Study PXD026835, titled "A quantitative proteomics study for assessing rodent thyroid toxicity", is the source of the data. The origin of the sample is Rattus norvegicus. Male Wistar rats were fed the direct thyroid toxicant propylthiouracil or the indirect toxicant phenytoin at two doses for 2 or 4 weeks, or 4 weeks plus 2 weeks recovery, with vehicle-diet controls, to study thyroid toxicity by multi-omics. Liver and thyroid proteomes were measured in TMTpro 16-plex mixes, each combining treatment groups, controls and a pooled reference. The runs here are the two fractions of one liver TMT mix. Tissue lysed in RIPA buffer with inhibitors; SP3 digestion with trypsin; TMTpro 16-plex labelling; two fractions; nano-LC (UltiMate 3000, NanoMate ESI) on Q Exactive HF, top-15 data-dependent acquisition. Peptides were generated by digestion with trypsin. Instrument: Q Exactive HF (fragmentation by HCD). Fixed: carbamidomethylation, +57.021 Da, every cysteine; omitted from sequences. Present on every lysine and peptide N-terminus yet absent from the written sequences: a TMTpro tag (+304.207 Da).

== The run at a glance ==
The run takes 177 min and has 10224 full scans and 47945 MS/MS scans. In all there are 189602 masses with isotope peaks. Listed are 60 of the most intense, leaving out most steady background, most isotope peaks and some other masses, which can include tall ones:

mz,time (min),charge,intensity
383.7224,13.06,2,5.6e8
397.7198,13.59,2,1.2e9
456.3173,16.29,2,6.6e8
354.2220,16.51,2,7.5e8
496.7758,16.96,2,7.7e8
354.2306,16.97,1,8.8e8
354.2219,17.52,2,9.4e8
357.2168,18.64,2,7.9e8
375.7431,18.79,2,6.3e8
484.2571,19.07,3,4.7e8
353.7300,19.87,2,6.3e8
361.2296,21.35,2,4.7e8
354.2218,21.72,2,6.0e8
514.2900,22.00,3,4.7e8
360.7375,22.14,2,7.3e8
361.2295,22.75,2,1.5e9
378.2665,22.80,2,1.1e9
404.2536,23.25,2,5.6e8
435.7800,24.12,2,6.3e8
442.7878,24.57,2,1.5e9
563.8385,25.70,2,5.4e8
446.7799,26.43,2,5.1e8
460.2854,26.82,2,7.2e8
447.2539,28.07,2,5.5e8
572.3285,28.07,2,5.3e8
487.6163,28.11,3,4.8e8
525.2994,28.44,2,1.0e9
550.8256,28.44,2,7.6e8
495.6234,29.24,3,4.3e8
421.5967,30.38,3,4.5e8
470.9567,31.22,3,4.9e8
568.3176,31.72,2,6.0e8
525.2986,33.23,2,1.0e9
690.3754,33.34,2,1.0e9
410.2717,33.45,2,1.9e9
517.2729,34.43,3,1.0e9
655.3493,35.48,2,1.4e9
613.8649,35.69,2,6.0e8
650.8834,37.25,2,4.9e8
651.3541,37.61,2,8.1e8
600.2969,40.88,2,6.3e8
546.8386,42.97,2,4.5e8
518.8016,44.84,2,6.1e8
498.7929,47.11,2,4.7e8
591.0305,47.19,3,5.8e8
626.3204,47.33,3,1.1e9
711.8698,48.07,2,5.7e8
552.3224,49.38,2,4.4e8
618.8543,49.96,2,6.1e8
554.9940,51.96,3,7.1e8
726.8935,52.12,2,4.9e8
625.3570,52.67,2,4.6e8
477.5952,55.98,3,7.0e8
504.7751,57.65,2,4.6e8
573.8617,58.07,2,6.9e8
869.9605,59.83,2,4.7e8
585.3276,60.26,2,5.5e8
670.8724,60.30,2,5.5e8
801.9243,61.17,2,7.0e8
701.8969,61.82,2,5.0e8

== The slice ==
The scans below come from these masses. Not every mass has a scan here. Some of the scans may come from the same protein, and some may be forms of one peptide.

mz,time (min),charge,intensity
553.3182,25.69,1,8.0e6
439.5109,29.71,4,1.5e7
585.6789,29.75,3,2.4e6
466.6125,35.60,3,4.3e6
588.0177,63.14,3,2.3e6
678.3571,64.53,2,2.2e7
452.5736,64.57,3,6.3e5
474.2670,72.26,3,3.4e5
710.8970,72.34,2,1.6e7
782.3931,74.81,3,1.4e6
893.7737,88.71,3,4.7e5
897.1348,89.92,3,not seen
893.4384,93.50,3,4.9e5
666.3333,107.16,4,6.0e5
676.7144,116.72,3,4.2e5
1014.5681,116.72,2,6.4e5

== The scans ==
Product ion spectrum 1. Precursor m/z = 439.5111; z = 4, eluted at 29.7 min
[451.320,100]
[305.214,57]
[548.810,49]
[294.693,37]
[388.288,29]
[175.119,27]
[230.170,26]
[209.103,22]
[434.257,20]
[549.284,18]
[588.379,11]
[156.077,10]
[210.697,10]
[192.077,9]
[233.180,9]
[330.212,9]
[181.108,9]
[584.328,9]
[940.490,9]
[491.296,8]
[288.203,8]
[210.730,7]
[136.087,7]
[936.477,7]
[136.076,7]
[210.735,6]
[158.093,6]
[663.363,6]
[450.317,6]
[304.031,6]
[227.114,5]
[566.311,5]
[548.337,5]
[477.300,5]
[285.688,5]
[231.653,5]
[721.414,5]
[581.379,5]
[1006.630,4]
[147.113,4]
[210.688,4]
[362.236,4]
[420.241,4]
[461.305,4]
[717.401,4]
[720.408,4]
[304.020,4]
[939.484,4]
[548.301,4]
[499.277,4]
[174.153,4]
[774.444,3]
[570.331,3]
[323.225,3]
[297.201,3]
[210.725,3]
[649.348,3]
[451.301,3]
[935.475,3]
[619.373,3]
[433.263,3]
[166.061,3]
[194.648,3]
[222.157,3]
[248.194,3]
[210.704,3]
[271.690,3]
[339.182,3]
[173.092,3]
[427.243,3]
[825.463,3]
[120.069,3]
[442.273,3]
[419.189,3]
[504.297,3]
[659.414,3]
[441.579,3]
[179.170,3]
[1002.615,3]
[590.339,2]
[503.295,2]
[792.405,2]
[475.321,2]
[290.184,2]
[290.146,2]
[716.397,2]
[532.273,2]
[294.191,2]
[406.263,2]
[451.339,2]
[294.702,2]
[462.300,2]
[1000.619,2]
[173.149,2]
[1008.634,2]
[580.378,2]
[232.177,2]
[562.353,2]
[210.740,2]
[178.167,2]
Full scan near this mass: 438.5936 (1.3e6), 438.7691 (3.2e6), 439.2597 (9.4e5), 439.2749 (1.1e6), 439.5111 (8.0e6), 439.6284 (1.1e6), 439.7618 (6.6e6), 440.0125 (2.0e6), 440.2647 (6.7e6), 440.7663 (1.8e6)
Putative peptide: EDKDAHK (99%)
From: Regulator of microtubule dynamics protein 2 (Rmdn2, Q498D5)
Peak annotations: 451.320 y1, 588.379 y2, 294.693 y2 2+, 659.414 y3, 330.212 y3 2+, 774.444 y4, 434.257 b1, 549.284 b2, 491.296 b3 2+, 548.810 b4 2+, 584.328 b5 2+, 406.263 a1, 619.373 int KDA, 663.363 int DKD, 305.214 whole tag

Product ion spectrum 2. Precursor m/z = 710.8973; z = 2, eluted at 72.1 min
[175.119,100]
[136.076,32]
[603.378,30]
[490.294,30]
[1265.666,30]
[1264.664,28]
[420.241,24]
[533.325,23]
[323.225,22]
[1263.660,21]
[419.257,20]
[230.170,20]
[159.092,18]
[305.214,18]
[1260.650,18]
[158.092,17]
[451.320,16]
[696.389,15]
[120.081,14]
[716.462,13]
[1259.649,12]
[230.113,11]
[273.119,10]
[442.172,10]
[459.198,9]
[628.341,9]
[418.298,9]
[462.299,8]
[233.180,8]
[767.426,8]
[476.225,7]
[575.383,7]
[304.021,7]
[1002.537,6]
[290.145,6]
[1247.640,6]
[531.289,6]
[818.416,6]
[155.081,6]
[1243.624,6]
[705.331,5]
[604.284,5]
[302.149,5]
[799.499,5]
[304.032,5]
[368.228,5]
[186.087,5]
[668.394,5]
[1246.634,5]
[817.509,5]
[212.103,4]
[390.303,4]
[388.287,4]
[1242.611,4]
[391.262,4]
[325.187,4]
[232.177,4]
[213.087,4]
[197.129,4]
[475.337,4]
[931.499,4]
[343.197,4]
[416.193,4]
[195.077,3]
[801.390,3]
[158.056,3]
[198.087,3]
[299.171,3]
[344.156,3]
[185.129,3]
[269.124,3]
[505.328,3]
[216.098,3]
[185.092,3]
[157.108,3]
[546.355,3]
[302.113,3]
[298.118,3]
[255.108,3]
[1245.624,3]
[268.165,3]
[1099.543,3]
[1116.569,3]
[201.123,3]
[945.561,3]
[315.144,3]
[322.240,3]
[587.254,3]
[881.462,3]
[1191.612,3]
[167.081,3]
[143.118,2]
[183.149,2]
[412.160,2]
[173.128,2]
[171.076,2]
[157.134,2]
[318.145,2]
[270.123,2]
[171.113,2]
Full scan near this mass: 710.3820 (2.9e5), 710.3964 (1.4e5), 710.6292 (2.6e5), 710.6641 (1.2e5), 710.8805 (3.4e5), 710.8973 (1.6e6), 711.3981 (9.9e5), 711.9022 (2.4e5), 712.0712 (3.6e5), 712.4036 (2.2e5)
Putative peptide: NAILTQWDR (99%)
From: Flavin-containing monooxygenase 3 (Fmo3, Q9EQ76) (or a close relative)
Peak annotations: 175.119 y1, 290.145 y2, 476.225 y3, 604.284 y4, 705.331 y5, 818.416 y6, 931.499 y7, 1002.537 y8, 419.257 b1, 490.294 b2, 603.378 b3, 716.462 b4, 817.509 b5, 945.561 b6, 157.108 y1-H2O, 158.092 y1-NH3, 273.119 y2-NH3, 459.198 y3-NH3, 587.254 y4-NH3, 801.390 y6-NH3, 799.499 b5-H2O, 391.262 a1, 462.299 a2, 575.383 a3, 325.187 int LTQ-H2O, 343.197 int LTQ, 416.193 int TQW, 159.092 imm(W), 305.214 whole tag

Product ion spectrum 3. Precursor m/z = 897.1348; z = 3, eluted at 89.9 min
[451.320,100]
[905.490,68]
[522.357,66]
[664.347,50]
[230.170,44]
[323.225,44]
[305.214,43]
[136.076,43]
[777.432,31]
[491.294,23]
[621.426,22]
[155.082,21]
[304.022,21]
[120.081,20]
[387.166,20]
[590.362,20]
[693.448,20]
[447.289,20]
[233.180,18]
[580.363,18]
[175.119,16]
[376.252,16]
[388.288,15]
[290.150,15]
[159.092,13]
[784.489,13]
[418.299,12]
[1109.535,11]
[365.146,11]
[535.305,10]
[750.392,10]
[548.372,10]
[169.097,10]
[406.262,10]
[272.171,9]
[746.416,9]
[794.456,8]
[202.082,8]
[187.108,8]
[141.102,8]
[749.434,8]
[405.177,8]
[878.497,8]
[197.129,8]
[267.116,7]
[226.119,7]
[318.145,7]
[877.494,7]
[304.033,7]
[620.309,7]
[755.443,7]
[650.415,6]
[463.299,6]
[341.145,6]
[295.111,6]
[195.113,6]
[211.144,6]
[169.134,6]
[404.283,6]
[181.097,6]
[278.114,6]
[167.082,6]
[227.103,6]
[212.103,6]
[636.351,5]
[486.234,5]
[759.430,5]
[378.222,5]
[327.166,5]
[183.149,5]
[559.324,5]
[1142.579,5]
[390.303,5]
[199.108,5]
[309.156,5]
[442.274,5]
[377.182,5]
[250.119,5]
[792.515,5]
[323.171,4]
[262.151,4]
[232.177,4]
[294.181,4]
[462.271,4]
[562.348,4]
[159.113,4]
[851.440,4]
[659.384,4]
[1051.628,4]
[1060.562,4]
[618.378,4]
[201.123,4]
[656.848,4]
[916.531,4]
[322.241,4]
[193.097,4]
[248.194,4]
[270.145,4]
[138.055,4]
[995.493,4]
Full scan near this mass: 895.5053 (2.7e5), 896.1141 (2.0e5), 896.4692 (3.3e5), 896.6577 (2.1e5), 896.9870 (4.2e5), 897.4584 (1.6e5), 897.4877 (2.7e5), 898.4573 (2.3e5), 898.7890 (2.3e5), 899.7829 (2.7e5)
Putative peptide: TEELQPGYSVSNYMYVAK selected as M+2 (95%)
From: Regulator of microtubule dynamics protein 2 (Rmdn2, Q498D5)
Peak annotations: 451.320 y1, 522.357 y2, 621.426 y3, 784.489 y4, 406.262 b1, 535.305 b2, 664.347 b3, 777.432 b4, 905.490 b5, 636.351 a3, 749.434 a4, 877.494 a5, 318.145 int PGY, 365.146 int SNY, 405.177 int PGYS, 136.076 imm(Y), 305.214 whole tag, 878.497 a5 isotope

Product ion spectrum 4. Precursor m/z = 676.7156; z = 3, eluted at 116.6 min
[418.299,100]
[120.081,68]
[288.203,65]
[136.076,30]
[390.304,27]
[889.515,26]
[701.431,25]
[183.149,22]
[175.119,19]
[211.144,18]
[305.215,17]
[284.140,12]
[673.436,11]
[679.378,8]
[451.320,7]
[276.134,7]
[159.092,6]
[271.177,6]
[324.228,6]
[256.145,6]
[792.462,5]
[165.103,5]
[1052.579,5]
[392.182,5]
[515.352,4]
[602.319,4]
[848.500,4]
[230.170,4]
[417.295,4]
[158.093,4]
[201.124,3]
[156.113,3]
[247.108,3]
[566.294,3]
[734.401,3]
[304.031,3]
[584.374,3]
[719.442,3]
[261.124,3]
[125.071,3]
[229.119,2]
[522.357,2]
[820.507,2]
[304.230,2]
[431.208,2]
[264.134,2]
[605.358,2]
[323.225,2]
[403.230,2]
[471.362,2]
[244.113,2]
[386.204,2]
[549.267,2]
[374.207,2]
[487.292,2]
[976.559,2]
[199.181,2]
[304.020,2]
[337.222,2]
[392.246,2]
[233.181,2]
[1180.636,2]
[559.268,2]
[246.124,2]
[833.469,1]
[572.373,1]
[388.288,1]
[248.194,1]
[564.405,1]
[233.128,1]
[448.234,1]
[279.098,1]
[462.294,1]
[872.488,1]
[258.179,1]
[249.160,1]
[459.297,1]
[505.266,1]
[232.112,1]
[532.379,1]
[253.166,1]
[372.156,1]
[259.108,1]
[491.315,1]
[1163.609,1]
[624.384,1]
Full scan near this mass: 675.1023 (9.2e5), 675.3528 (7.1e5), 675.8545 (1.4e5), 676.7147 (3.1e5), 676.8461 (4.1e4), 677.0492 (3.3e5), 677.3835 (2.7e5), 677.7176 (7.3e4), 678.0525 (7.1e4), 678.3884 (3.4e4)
Putative peptide: IPWFQYPIIYDIR (99%)
From: Prohibitin-2 (Phb2, Q5XIH7)
Peak annotations: 175.119 y1, 288.203 y2, 403.230 y3, 566.294 y4, 679.378 y5, 792.462 y6, 889.515 y7, 1052.579 y8, 1180.636 y9, 505.266 y11 3+, 418.299 b1, 515.352 b2, 701.431 b3, 848.500 b4, 976.559 b5, 158.093 y1-NH3, 271.177 y2-NH3, 386.204 y3-NH3, 549.267 y4-NH3, 872.488 y7-NH3, 1163.609 y9-NH3, 390.304 a1, 673.436 a3, 820.507 a4, 183.149 int PI-CO, 201.124 int DI-CO, 211.144 int PI, 229.119 int DI, 233.128 int YP-CO, 256.145 int PW-CO, 261.124 int YP, 276.134 int FQ, 279.098 int YD, 284.140 int PW, 324.228 int PII, 374.207 int YPI, 392.182 int IYD, 431.208 int PWF, 487.292 int YPII, 559.268 int PWFQ, 602.319 int PIIYD, 120.081 imm(F), 136.076 imm(Y), 159.092 imm(W), 305.215 whole tag

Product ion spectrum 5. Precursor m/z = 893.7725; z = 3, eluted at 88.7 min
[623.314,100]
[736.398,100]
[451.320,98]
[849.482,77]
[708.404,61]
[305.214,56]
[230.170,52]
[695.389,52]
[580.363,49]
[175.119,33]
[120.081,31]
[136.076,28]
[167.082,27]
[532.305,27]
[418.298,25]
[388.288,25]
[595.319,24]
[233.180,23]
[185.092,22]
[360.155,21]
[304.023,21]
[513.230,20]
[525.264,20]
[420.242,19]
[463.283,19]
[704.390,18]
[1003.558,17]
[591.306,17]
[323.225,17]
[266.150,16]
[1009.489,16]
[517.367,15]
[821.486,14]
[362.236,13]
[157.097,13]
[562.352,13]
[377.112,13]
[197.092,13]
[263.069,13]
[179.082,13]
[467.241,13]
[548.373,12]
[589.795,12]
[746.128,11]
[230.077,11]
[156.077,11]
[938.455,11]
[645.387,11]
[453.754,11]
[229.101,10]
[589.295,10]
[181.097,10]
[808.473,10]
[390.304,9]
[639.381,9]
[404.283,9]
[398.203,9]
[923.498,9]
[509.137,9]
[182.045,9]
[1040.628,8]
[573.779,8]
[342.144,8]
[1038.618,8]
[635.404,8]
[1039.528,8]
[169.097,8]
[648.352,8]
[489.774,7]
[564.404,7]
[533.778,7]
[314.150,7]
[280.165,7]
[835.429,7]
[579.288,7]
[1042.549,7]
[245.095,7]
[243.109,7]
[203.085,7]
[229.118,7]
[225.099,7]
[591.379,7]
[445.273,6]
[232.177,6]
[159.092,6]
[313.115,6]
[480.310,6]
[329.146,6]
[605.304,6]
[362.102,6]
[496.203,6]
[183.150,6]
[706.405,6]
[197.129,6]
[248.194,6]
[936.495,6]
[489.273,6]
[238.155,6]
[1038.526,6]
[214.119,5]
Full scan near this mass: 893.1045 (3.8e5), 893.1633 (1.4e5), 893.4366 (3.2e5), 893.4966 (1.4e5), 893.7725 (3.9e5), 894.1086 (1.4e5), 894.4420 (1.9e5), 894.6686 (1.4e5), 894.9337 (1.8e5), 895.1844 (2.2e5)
Putative peptide: GTCILPSVNDMM(ox)DDIDEK selected as M+2 (55%) or GTCILPSVNDM(ox)MDDIDEK selected as M+2 (40%)
Too few site-determining ions to place the modification firmly.
From: Flavin-containing monooxygenase 3 (Fmo3, Q9EQ76)
Peak annotations, assuming the first: 451.320 y1, 580.363 y2, 695.389 y3, 808.473 y4, 923.498 y5, 1038.526 y6, 362.236 b1, 463.283 b2, 623.314 b3, 736.398 b4, 849.482 b5, 562.352 y2-H2O, 445.273 b2-H2O, 605.304 b3-H2O, 595.319 a3, 708.404 a4, 821.486 a5, 329.146 int VND, 398.203 int PSVN, 509.137 int DMM(ox)D, 513.230 int PSVND, 305.214 whole tag, 1039.528 y6 isotope

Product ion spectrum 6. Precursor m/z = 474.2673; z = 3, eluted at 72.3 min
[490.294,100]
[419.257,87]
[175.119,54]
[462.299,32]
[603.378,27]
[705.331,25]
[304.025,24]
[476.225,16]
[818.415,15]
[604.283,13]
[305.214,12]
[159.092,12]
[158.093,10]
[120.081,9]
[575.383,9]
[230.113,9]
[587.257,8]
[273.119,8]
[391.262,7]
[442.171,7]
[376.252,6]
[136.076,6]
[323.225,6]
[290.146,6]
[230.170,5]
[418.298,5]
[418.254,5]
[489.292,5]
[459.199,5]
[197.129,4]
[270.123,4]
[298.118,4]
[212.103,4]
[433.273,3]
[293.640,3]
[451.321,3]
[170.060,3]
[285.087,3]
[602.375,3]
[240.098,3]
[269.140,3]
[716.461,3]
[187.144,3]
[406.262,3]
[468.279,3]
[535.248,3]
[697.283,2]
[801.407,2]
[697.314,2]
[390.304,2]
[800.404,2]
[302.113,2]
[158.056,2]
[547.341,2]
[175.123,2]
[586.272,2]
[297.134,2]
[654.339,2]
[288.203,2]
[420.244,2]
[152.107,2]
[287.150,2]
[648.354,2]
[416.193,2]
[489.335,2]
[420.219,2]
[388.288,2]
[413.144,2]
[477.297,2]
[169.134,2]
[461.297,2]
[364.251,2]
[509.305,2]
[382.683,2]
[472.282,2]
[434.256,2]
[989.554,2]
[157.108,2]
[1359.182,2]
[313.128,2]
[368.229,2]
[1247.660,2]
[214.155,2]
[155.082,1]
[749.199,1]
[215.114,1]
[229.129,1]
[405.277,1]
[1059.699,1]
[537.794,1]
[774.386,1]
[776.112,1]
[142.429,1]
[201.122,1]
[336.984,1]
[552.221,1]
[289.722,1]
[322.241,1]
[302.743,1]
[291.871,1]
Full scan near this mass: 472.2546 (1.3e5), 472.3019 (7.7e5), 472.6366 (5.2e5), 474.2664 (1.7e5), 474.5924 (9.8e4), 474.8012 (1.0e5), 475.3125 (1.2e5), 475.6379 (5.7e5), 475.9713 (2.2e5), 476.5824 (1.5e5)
The same neutral mass as scan 2, in a different charge state and at about the same time. Recurring here: scan 2's b3, b4, y1, y2, y3, y4, y5 and y6.
Putative peptide: NAILTQWDR (99%)
From: Flavin-containing monooxygenase 3 (Fmo3, Q9EQ76) (or a close relative)
Peak annotations: 175.119 y1, 290.146 y2, 476.225 y3, 604.283 y4, 705.331 y5, 818.415 y6, 419.257 b1, 490.294 b2, 603.378 b3, 716.461 b4, 157.108 y1-H2O, 158.093 y1-NH3, 273.119 y2-NH3, 459.199 y3-NH3, 586.272 y4-H2O, 587.257 y4-NH3, 293.640 y4-H2O 2+, 800.404 y6-H2O, 472.282 b2-H2O, 391.262 a1, 462.299 a2, 575.383 a3, 212.103 int TQ-H2O, 230.113 int TQ, 302.113 int WD, 416.193 int TQW, 159.092 imm(W), 305.214 whole tag, 801.407 y6-H2O isotope

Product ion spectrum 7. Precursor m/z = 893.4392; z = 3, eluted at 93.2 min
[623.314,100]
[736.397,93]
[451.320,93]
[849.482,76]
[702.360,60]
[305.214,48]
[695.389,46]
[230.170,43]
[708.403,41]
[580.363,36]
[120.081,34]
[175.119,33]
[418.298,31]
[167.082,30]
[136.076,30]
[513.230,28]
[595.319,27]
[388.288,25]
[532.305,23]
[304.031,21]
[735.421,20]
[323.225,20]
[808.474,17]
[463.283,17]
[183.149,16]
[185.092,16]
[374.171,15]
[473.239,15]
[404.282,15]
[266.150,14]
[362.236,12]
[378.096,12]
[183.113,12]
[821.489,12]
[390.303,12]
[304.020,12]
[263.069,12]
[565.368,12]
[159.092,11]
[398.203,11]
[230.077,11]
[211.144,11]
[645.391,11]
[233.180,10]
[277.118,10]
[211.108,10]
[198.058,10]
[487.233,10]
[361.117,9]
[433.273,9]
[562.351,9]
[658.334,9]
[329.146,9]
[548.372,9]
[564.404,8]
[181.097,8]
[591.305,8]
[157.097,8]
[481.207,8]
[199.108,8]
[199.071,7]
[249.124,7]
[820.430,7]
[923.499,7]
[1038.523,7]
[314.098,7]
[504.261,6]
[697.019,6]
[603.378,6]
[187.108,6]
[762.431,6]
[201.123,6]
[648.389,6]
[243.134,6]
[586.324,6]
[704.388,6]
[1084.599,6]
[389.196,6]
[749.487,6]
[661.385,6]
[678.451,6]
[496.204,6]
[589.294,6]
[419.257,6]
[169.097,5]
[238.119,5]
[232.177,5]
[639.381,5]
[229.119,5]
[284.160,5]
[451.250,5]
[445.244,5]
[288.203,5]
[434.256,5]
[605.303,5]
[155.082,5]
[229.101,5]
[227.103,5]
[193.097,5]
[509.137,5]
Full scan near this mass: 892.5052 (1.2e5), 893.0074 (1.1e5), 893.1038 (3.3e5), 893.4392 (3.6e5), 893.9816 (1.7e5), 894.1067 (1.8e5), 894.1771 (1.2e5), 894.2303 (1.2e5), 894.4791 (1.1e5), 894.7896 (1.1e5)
Putative peptide: GTCILPSVNDMM(ox)DDIDEK selected as M+1 (55%) or GTCILPSVNDM(ox)MDDIDEK selected as M+1 (40%)
Too few site-determining ions to place the modification firmly.
From: Flavin-containing monooxygenase 3 (Fmo3, Q9EQ76)
Peak annotations, assuming the first: 451.320 y1, 580.363 y2, 695.389 y3, 808.474 y4, 923.499 y5, 1038.523 y6, 362.236 b1, 463.283 b2, 623.314 b3, 736.397 b4, 849.482 b5, 562.351 y2-H2O, 605.303 b3-H2O, 595.319 a3, 708.403 a4, 821.489 a5, 266.150 int PSV-H2O, 284.160 int PSV, 329.146 int VND, 361.117 int NDM, 378.096 int M(ox)DD, 398.203 int PSVN, 509.137 int DMM(ox)D, 513.230 int PSVND, 305.214 whole tag

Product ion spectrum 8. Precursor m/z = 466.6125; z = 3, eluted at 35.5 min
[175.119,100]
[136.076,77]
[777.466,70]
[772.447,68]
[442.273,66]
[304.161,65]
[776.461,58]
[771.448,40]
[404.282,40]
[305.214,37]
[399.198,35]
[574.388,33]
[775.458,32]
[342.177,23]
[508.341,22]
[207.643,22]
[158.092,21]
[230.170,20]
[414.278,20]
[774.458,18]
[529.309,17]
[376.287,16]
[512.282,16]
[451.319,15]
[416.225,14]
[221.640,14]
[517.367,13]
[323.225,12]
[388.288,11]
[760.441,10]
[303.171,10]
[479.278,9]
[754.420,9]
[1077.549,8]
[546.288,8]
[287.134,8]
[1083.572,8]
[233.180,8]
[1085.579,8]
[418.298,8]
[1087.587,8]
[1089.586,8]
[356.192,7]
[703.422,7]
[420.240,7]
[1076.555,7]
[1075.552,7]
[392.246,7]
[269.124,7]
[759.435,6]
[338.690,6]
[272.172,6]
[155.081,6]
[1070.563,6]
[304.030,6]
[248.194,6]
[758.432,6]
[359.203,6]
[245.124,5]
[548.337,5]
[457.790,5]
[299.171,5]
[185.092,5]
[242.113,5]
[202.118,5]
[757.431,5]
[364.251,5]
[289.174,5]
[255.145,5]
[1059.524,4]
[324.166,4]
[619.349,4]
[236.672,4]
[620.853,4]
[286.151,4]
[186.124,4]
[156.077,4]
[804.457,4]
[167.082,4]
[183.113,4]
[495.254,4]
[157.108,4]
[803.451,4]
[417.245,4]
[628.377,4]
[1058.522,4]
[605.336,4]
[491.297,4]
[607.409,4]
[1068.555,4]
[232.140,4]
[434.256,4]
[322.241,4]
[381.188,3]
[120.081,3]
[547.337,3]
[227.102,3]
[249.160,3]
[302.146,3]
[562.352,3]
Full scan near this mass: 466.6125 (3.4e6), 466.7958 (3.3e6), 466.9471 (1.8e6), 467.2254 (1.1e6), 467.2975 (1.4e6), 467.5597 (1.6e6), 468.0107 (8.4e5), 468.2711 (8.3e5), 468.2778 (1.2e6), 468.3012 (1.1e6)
Putative peptide: HYANVGK selected as M+1 (95%)
From: Regulator of microtubule dynamics protein 2 (Rmdn2, Q498D5)
Peak annotations: 451.319 y1, 508.341 y2, 607.409 y3, 442.273 b1, 221.640 b1 2+, 605.336 b2, 303.171 b2 2+, 338.690 b3 2+, 775.458 y5-NH3, 414.278 a1, 136.076 imm(Y), 305.214 whole tag, 776.461 y5-NH3 isotope

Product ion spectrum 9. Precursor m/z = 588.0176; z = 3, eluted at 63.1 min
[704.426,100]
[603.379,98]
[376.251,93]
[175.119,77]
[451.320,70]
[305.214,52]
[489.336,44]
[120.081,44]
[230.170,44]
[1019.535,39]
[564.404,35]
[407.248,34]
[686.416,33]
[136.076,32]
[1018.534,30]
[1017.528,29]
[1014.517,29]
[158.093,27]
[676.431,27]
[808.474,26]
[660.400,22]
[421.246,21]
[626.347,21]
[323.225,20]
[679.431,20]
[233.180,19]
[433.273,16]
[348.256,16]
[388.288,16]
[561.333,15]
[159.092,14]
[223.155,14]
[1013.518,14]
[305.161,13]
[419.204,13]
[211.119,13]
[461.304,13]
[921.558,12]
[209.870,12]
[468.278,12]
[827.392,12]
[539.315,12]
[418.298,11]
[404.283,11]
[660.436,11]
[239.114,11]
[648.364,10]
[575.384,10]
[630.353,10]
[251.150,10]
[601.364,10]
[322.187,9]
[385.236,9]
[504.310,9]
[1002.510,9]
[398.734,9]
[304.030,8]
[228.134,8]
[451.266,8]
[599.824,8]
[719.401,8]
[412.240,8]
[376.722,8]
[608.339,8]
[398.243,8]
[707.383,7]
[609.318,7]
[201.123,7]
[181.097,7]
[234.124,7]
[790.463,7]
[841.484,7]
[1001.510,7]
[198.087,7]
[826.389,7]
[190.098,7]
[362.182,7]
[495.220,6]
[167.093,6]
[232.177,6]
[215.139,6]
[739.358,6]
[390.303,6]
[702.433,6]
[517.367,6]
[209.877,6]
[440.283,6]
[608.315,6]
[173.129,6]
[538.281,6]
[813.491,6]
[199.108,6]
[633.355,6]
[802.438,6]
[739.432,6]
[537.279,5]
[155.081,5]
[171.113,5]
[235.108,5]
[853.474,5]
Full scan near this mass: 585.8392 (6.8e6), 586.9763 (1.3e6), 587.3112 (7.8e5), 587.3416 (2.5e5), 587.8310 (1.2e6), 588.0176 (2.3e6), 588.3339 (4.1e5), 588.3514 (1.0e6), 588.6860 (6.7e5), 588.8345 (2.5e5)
Putative peptide: ALNTHIEDLK (99%)
From: Regulator of microtubule dynamics protein 2 (Rmdn2, Q498D5)
Peak annotations: 451.320 y1, 564.404 y2, 679.431 y3, 808.474 y4, 921.558 y5, 376.251 b1, 489.336 b2, 603.379 b3, 704.426 b4, 841.484 b5, 421.246 b5 2+, 599.824 b8 2+, 790.463 y4-H2O, 686.416 b4-H2O, 412.240 b5-H2O 2+, 348.256 a1, 575.384 a3, 676.431 a4, 813.491 a5, 495.220 int HIED, 305.214 whole tag
Probable second peptide in the scan: AGAGSATLSMAYAGAR, 3+, precursor 586.98. Ions: 175.119 y1, 433.273 b2, 504.310 b3, 537.279 y5, 561.333 b4, 608.315 y6, 648.364 b5, 719.401 b6, 739.358 y7, 826.389 y8

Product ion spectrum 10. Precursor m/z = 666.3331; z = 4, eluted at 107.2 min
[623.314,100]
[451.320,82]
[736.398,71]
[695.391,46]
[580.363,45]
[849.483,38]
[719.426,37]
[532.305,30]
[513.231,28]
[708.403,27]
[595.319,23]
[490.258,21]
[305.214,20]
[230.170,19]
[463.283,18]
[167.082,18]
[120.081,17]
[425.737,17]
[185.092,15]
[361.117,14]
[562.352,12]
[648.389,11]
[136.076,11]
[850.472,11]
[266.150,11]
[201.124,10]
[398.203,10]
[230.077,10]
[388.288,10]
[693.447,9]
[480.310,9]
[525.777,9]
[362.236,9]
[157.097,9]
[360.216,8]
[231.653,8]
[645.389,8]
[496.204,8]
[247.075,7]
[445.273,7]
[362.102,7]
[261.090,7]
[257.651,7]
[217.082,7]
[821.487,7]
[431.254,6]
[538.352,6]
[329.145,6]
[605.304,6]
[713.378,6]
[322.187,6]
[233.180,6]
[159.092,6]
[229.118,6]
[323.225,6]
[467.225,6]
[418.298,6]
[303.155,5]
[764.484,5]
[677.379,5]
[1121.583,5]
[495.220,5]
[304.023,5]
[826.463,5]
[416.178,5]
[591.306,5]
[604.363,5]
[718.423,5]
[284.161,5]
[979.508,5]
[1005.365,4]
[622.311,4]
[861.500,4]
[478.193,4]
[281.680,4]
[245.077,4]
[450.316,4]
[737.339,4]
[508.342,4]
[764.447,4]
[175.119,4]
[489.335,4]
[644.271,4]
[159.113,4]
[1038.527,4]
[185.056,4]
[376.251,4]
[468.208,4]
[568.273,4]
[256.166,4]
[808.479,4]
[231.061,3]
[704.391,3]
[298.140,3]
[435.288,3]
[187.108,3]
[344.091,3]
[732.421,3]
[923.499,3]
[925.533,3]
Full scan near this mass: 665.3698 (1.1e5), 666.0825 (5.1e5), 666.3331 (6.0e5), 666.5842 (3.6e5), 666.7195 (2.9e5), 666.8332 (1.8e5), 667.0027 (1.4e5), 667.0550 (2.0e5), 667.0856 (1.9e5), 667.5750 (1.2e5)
Putative peptide: GTCILPSVNDMMDDIDEK selected as M+1 (98%)
From: Flavin-containing monooxygenase 3 (Fmo3, Q9EQ76)
Peak annotations: 451.320 y1, 580.363 y2, 695.391 y3, 808.479 y4, 923.499 y5, 1038.527 y6, 362.236 b1, 463.283 b2, 623.314 b3, 736.398 b4, 849.483 b5, 562.352 y2-H2O, 281.680 y2-H2O 2+, 677.379 y3-H2O, 445.273 b2-H2O, 605.304 b3-H2O, 435.288 a2, 595.319 a3, 708.403 a4, 821.487 a5, 157.097 int PS-CO, 159.113 int SV-CO, 167.082 int PS-H2O, 185.092 int PS, 187.108 int SV, 201.124 int DI-CO, 217.082 int DE-CO, 229.118 int DI, 230.077 int ND, 231.061 int DD, 245.077 int DE, 247.075 int DM, 266.150 int PSV-H2O, 284.161 int PSV, 329.145 int VND, 361.117 int NDM, 362.102 int MDD, 398.203 int PSVN, 416.178 int SVND, 513.231 int PSVND, 644.271 int PSVNDM, 305.214 whole tag

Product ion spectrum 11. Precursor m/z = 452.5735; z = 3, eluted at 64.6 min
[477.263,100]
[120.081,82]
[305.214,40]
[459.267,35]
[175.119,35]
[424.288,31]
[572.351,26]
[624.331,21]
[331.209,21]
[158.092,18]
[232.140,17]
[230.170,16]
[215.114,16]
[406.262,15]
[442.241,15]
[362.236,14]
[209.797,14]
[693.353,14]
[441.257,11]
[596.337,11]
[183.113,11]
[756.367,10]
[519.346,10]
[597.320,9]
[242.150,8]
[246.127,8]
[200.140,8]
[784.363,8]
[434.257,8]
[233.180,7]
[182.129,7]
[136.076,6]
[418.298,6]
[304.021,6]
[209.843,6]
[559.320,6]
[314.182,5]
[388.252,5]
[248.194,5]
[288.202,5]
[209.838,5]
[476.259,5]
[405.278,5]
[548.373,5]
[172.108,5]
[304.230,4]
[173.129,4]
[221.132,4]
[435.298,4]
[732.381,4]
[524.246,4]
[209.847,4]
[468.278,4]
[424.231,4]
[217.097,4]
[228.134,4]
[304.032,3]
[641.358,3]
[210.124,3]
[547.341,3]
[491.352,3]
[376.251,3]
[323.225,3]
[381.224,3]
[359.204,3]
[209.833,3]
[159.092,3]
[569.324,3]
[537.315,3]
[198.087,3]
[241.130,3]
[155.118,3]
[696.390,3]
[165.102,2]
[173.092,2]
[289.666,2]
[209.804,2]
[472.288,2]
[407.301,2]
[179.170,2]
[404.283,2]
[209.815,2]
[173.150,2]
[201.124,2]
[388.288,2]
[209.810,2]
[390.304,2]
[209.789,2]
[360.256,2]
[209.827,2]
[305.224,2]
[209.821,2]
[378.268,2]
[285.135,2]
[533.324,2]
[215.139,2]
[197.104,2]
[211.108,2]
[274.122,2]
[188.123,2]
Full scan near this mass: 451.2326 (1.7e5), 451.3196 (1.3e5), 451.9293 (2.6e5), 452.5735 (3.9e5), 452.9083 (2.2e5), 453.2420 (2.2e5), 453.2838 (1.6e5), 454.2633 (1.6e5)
Putative peptide: GDFCIQVGR (99%)
From: Nucleoside diphosphate kinase B (Nme2, P19804) (or a close relative)
Peak annotations: 175.119 y1, 232.140 y2, 331.209 y3, 459.267 y4, 572.351 y5, 732.381 y6, 362.236 b1, 477.263 b2, 624.331 b3, 784.363 b4, 158.092 y1-NH3, 215.114 y2-NH3, 314.182 y3-NH3, 441.257 y4-H2O, 442.241 y4-NH3, 596.337 a3, 756.367 a4, 200.140 int QV-CO, 228.134 int QV, 242.150 int IQ, 246.127 int CI-CO, 274.122 int CI, 120.081 imm(F), 305.214 whole tag

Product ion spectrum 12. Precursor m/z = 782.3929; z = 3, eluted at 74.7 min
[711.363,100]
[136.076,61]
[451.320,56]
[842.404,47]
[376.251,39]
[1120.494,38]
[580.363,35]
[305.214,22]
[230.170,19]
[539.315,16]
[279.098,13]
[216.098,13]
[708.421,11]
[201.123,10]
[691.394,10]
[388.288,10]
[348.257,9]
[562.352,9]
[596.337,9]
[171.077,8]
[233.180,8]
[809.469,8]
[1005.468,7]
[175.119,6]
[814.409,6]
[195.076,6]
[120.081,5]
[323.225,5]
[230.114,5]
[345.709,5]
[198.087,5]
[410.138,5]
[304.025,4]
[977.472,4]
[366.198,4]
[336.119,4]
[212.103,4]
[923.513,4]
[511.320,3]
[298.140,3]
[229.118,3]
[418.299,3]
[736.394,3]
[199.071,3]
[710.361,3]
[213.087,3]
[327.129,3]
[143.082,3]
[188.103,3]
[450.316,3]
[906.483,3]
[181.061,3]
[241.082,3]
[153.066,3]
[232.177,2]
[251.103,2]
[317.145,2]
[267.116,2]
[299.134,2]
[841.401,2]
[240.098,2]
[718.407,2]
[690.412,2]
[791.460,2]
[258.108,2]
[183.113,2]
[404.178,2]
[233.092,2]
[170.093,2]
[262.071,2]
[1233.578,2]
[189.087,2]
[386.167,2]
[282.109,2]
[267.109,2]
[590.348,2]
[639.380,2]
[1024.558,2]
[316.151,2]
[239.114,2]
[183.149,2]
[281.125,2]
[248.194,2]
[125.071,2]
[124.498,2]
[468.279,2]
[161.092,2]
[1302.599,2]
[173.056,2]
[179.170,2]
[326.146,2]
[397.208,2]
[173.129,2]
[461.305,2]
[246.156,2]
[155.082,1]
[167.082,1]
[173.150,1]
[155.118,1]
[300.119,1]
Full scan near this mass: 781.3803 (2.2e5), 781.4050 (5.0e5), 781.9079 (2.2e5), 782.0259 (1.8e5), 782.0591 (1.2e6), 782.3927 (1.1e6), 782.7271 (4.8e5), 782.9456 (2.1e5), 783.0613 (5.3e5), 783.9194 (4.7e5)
Putative peptide: AYGDMYDLSTNTQEK selected as M+1 (99%)
From: Regulator of microtubule dynamics protein 2 (Rmdn2, Q498D5)
Peak annotations: 451.320 y1, 580.363 y2, 708.421 y3, 809.469 y4, 923.513 y5, 1024.558 y6, 376.251 b1, 539.315 b2, 596.337 b3, 711.363 b4, 842.404 b5, 1005.468 b6, 1120.494 b7, 1233.578 b8, 562.352 y2-H2O, 690.412 y3-H2O, 691.394 y3-NH3, 345.709 y3-H2O 2+, 791.460 y4-H2O, 906.483 y5-NH3, 1302.599 b9-H2O, 348.257 a1, 511.320 a2, 814.409 a5, 977.472 a6, 161.092 int ST-CO, 171.077 int ST-H2O, 173.056 int GD, 173.129 int LS-CO, 183.113 int LS-H2O, 188.103 int TN-CO, 189.087 int ST, 198.087 int TN-H2O, 201.123 int LS, 212.103 int TQ-H2O, 216.098 int TN, 229.118 int DL, 230.114 int TQ, 240.098 int QE-H2O, 251.103 int YD-CO, 258.108 int QE, 279.098 int YD, 298.140 int DLS-H2O, 299.134 int TNT-H2O, 316.151 int DLS, 317.145 int TNT, 336.119 int YGD, 404.178 int STNT, 410.138 int DMY, 136.076 imm(Y), 305.214 whole tag

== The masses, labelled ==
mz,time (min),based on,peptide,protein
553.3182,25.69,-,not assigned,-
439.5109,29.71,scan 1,EDKDAHK,Rmdn2
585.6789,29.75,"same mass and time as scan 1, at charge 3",EDKDAHK,Rmdn2
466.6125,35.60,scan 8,HYANVGK selected as M+1,Rmdn2
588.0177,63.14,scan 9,ALNTHIEDLK,Rmdn2
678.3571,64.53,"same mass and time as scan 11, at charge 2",GDFCIQVGR,Nme2 (or a close relative)
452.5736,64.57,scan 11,GDFCIQVGR,Nme2 (or a close relative)
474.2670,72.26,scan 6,NAILTQWDR,Fmo3 (or a close relative)
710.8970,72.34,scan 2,NAILTQWDR,Fmo3 (or a close relative)
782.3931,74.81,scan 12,AYGDMYDLSTNTQEK selected as M+1,Rmdn2
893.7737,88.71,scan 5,GTCILPSVNDMM(ox)DDIDEK selected as M+2 (site uncertain),Fmo3
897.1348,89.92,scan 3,TEELQPGYSVSNYMYVAK selected as M+2,Rmdn2
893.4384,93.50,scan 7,GTCILPSVNDMM(ox)DDIDEK selected as M+1 (site uncertain),Fmo3
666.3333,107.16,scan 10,GTCILPSVNDMMDDIDEK selected as M+1,Fmo3
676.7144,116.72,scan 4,IPWFQYPIIYDIR,Phb2
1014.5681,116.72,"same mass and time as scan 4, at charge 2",IPWFQYPIIYDIR,Phb2

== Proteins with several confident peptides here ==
- Scans 1, 3, 8, 9 and 12: 5 peptides of Regulator of microtubule dynamics protein 2 (Rmdn2, Q498D5). These scans cover residues 171-180, 225-239, 241-247, 351-368 and 395-401 of its 412 residues.
- Scans 2, 5, 6, 7 and 10: 2 peptides of Flavin-containing monooxygenase 3 (Fmo3, Q9EQ76). These scans cover residues 395-412 and 484-492 of its 531 residues. 1 of the peptides could also come from a close relative.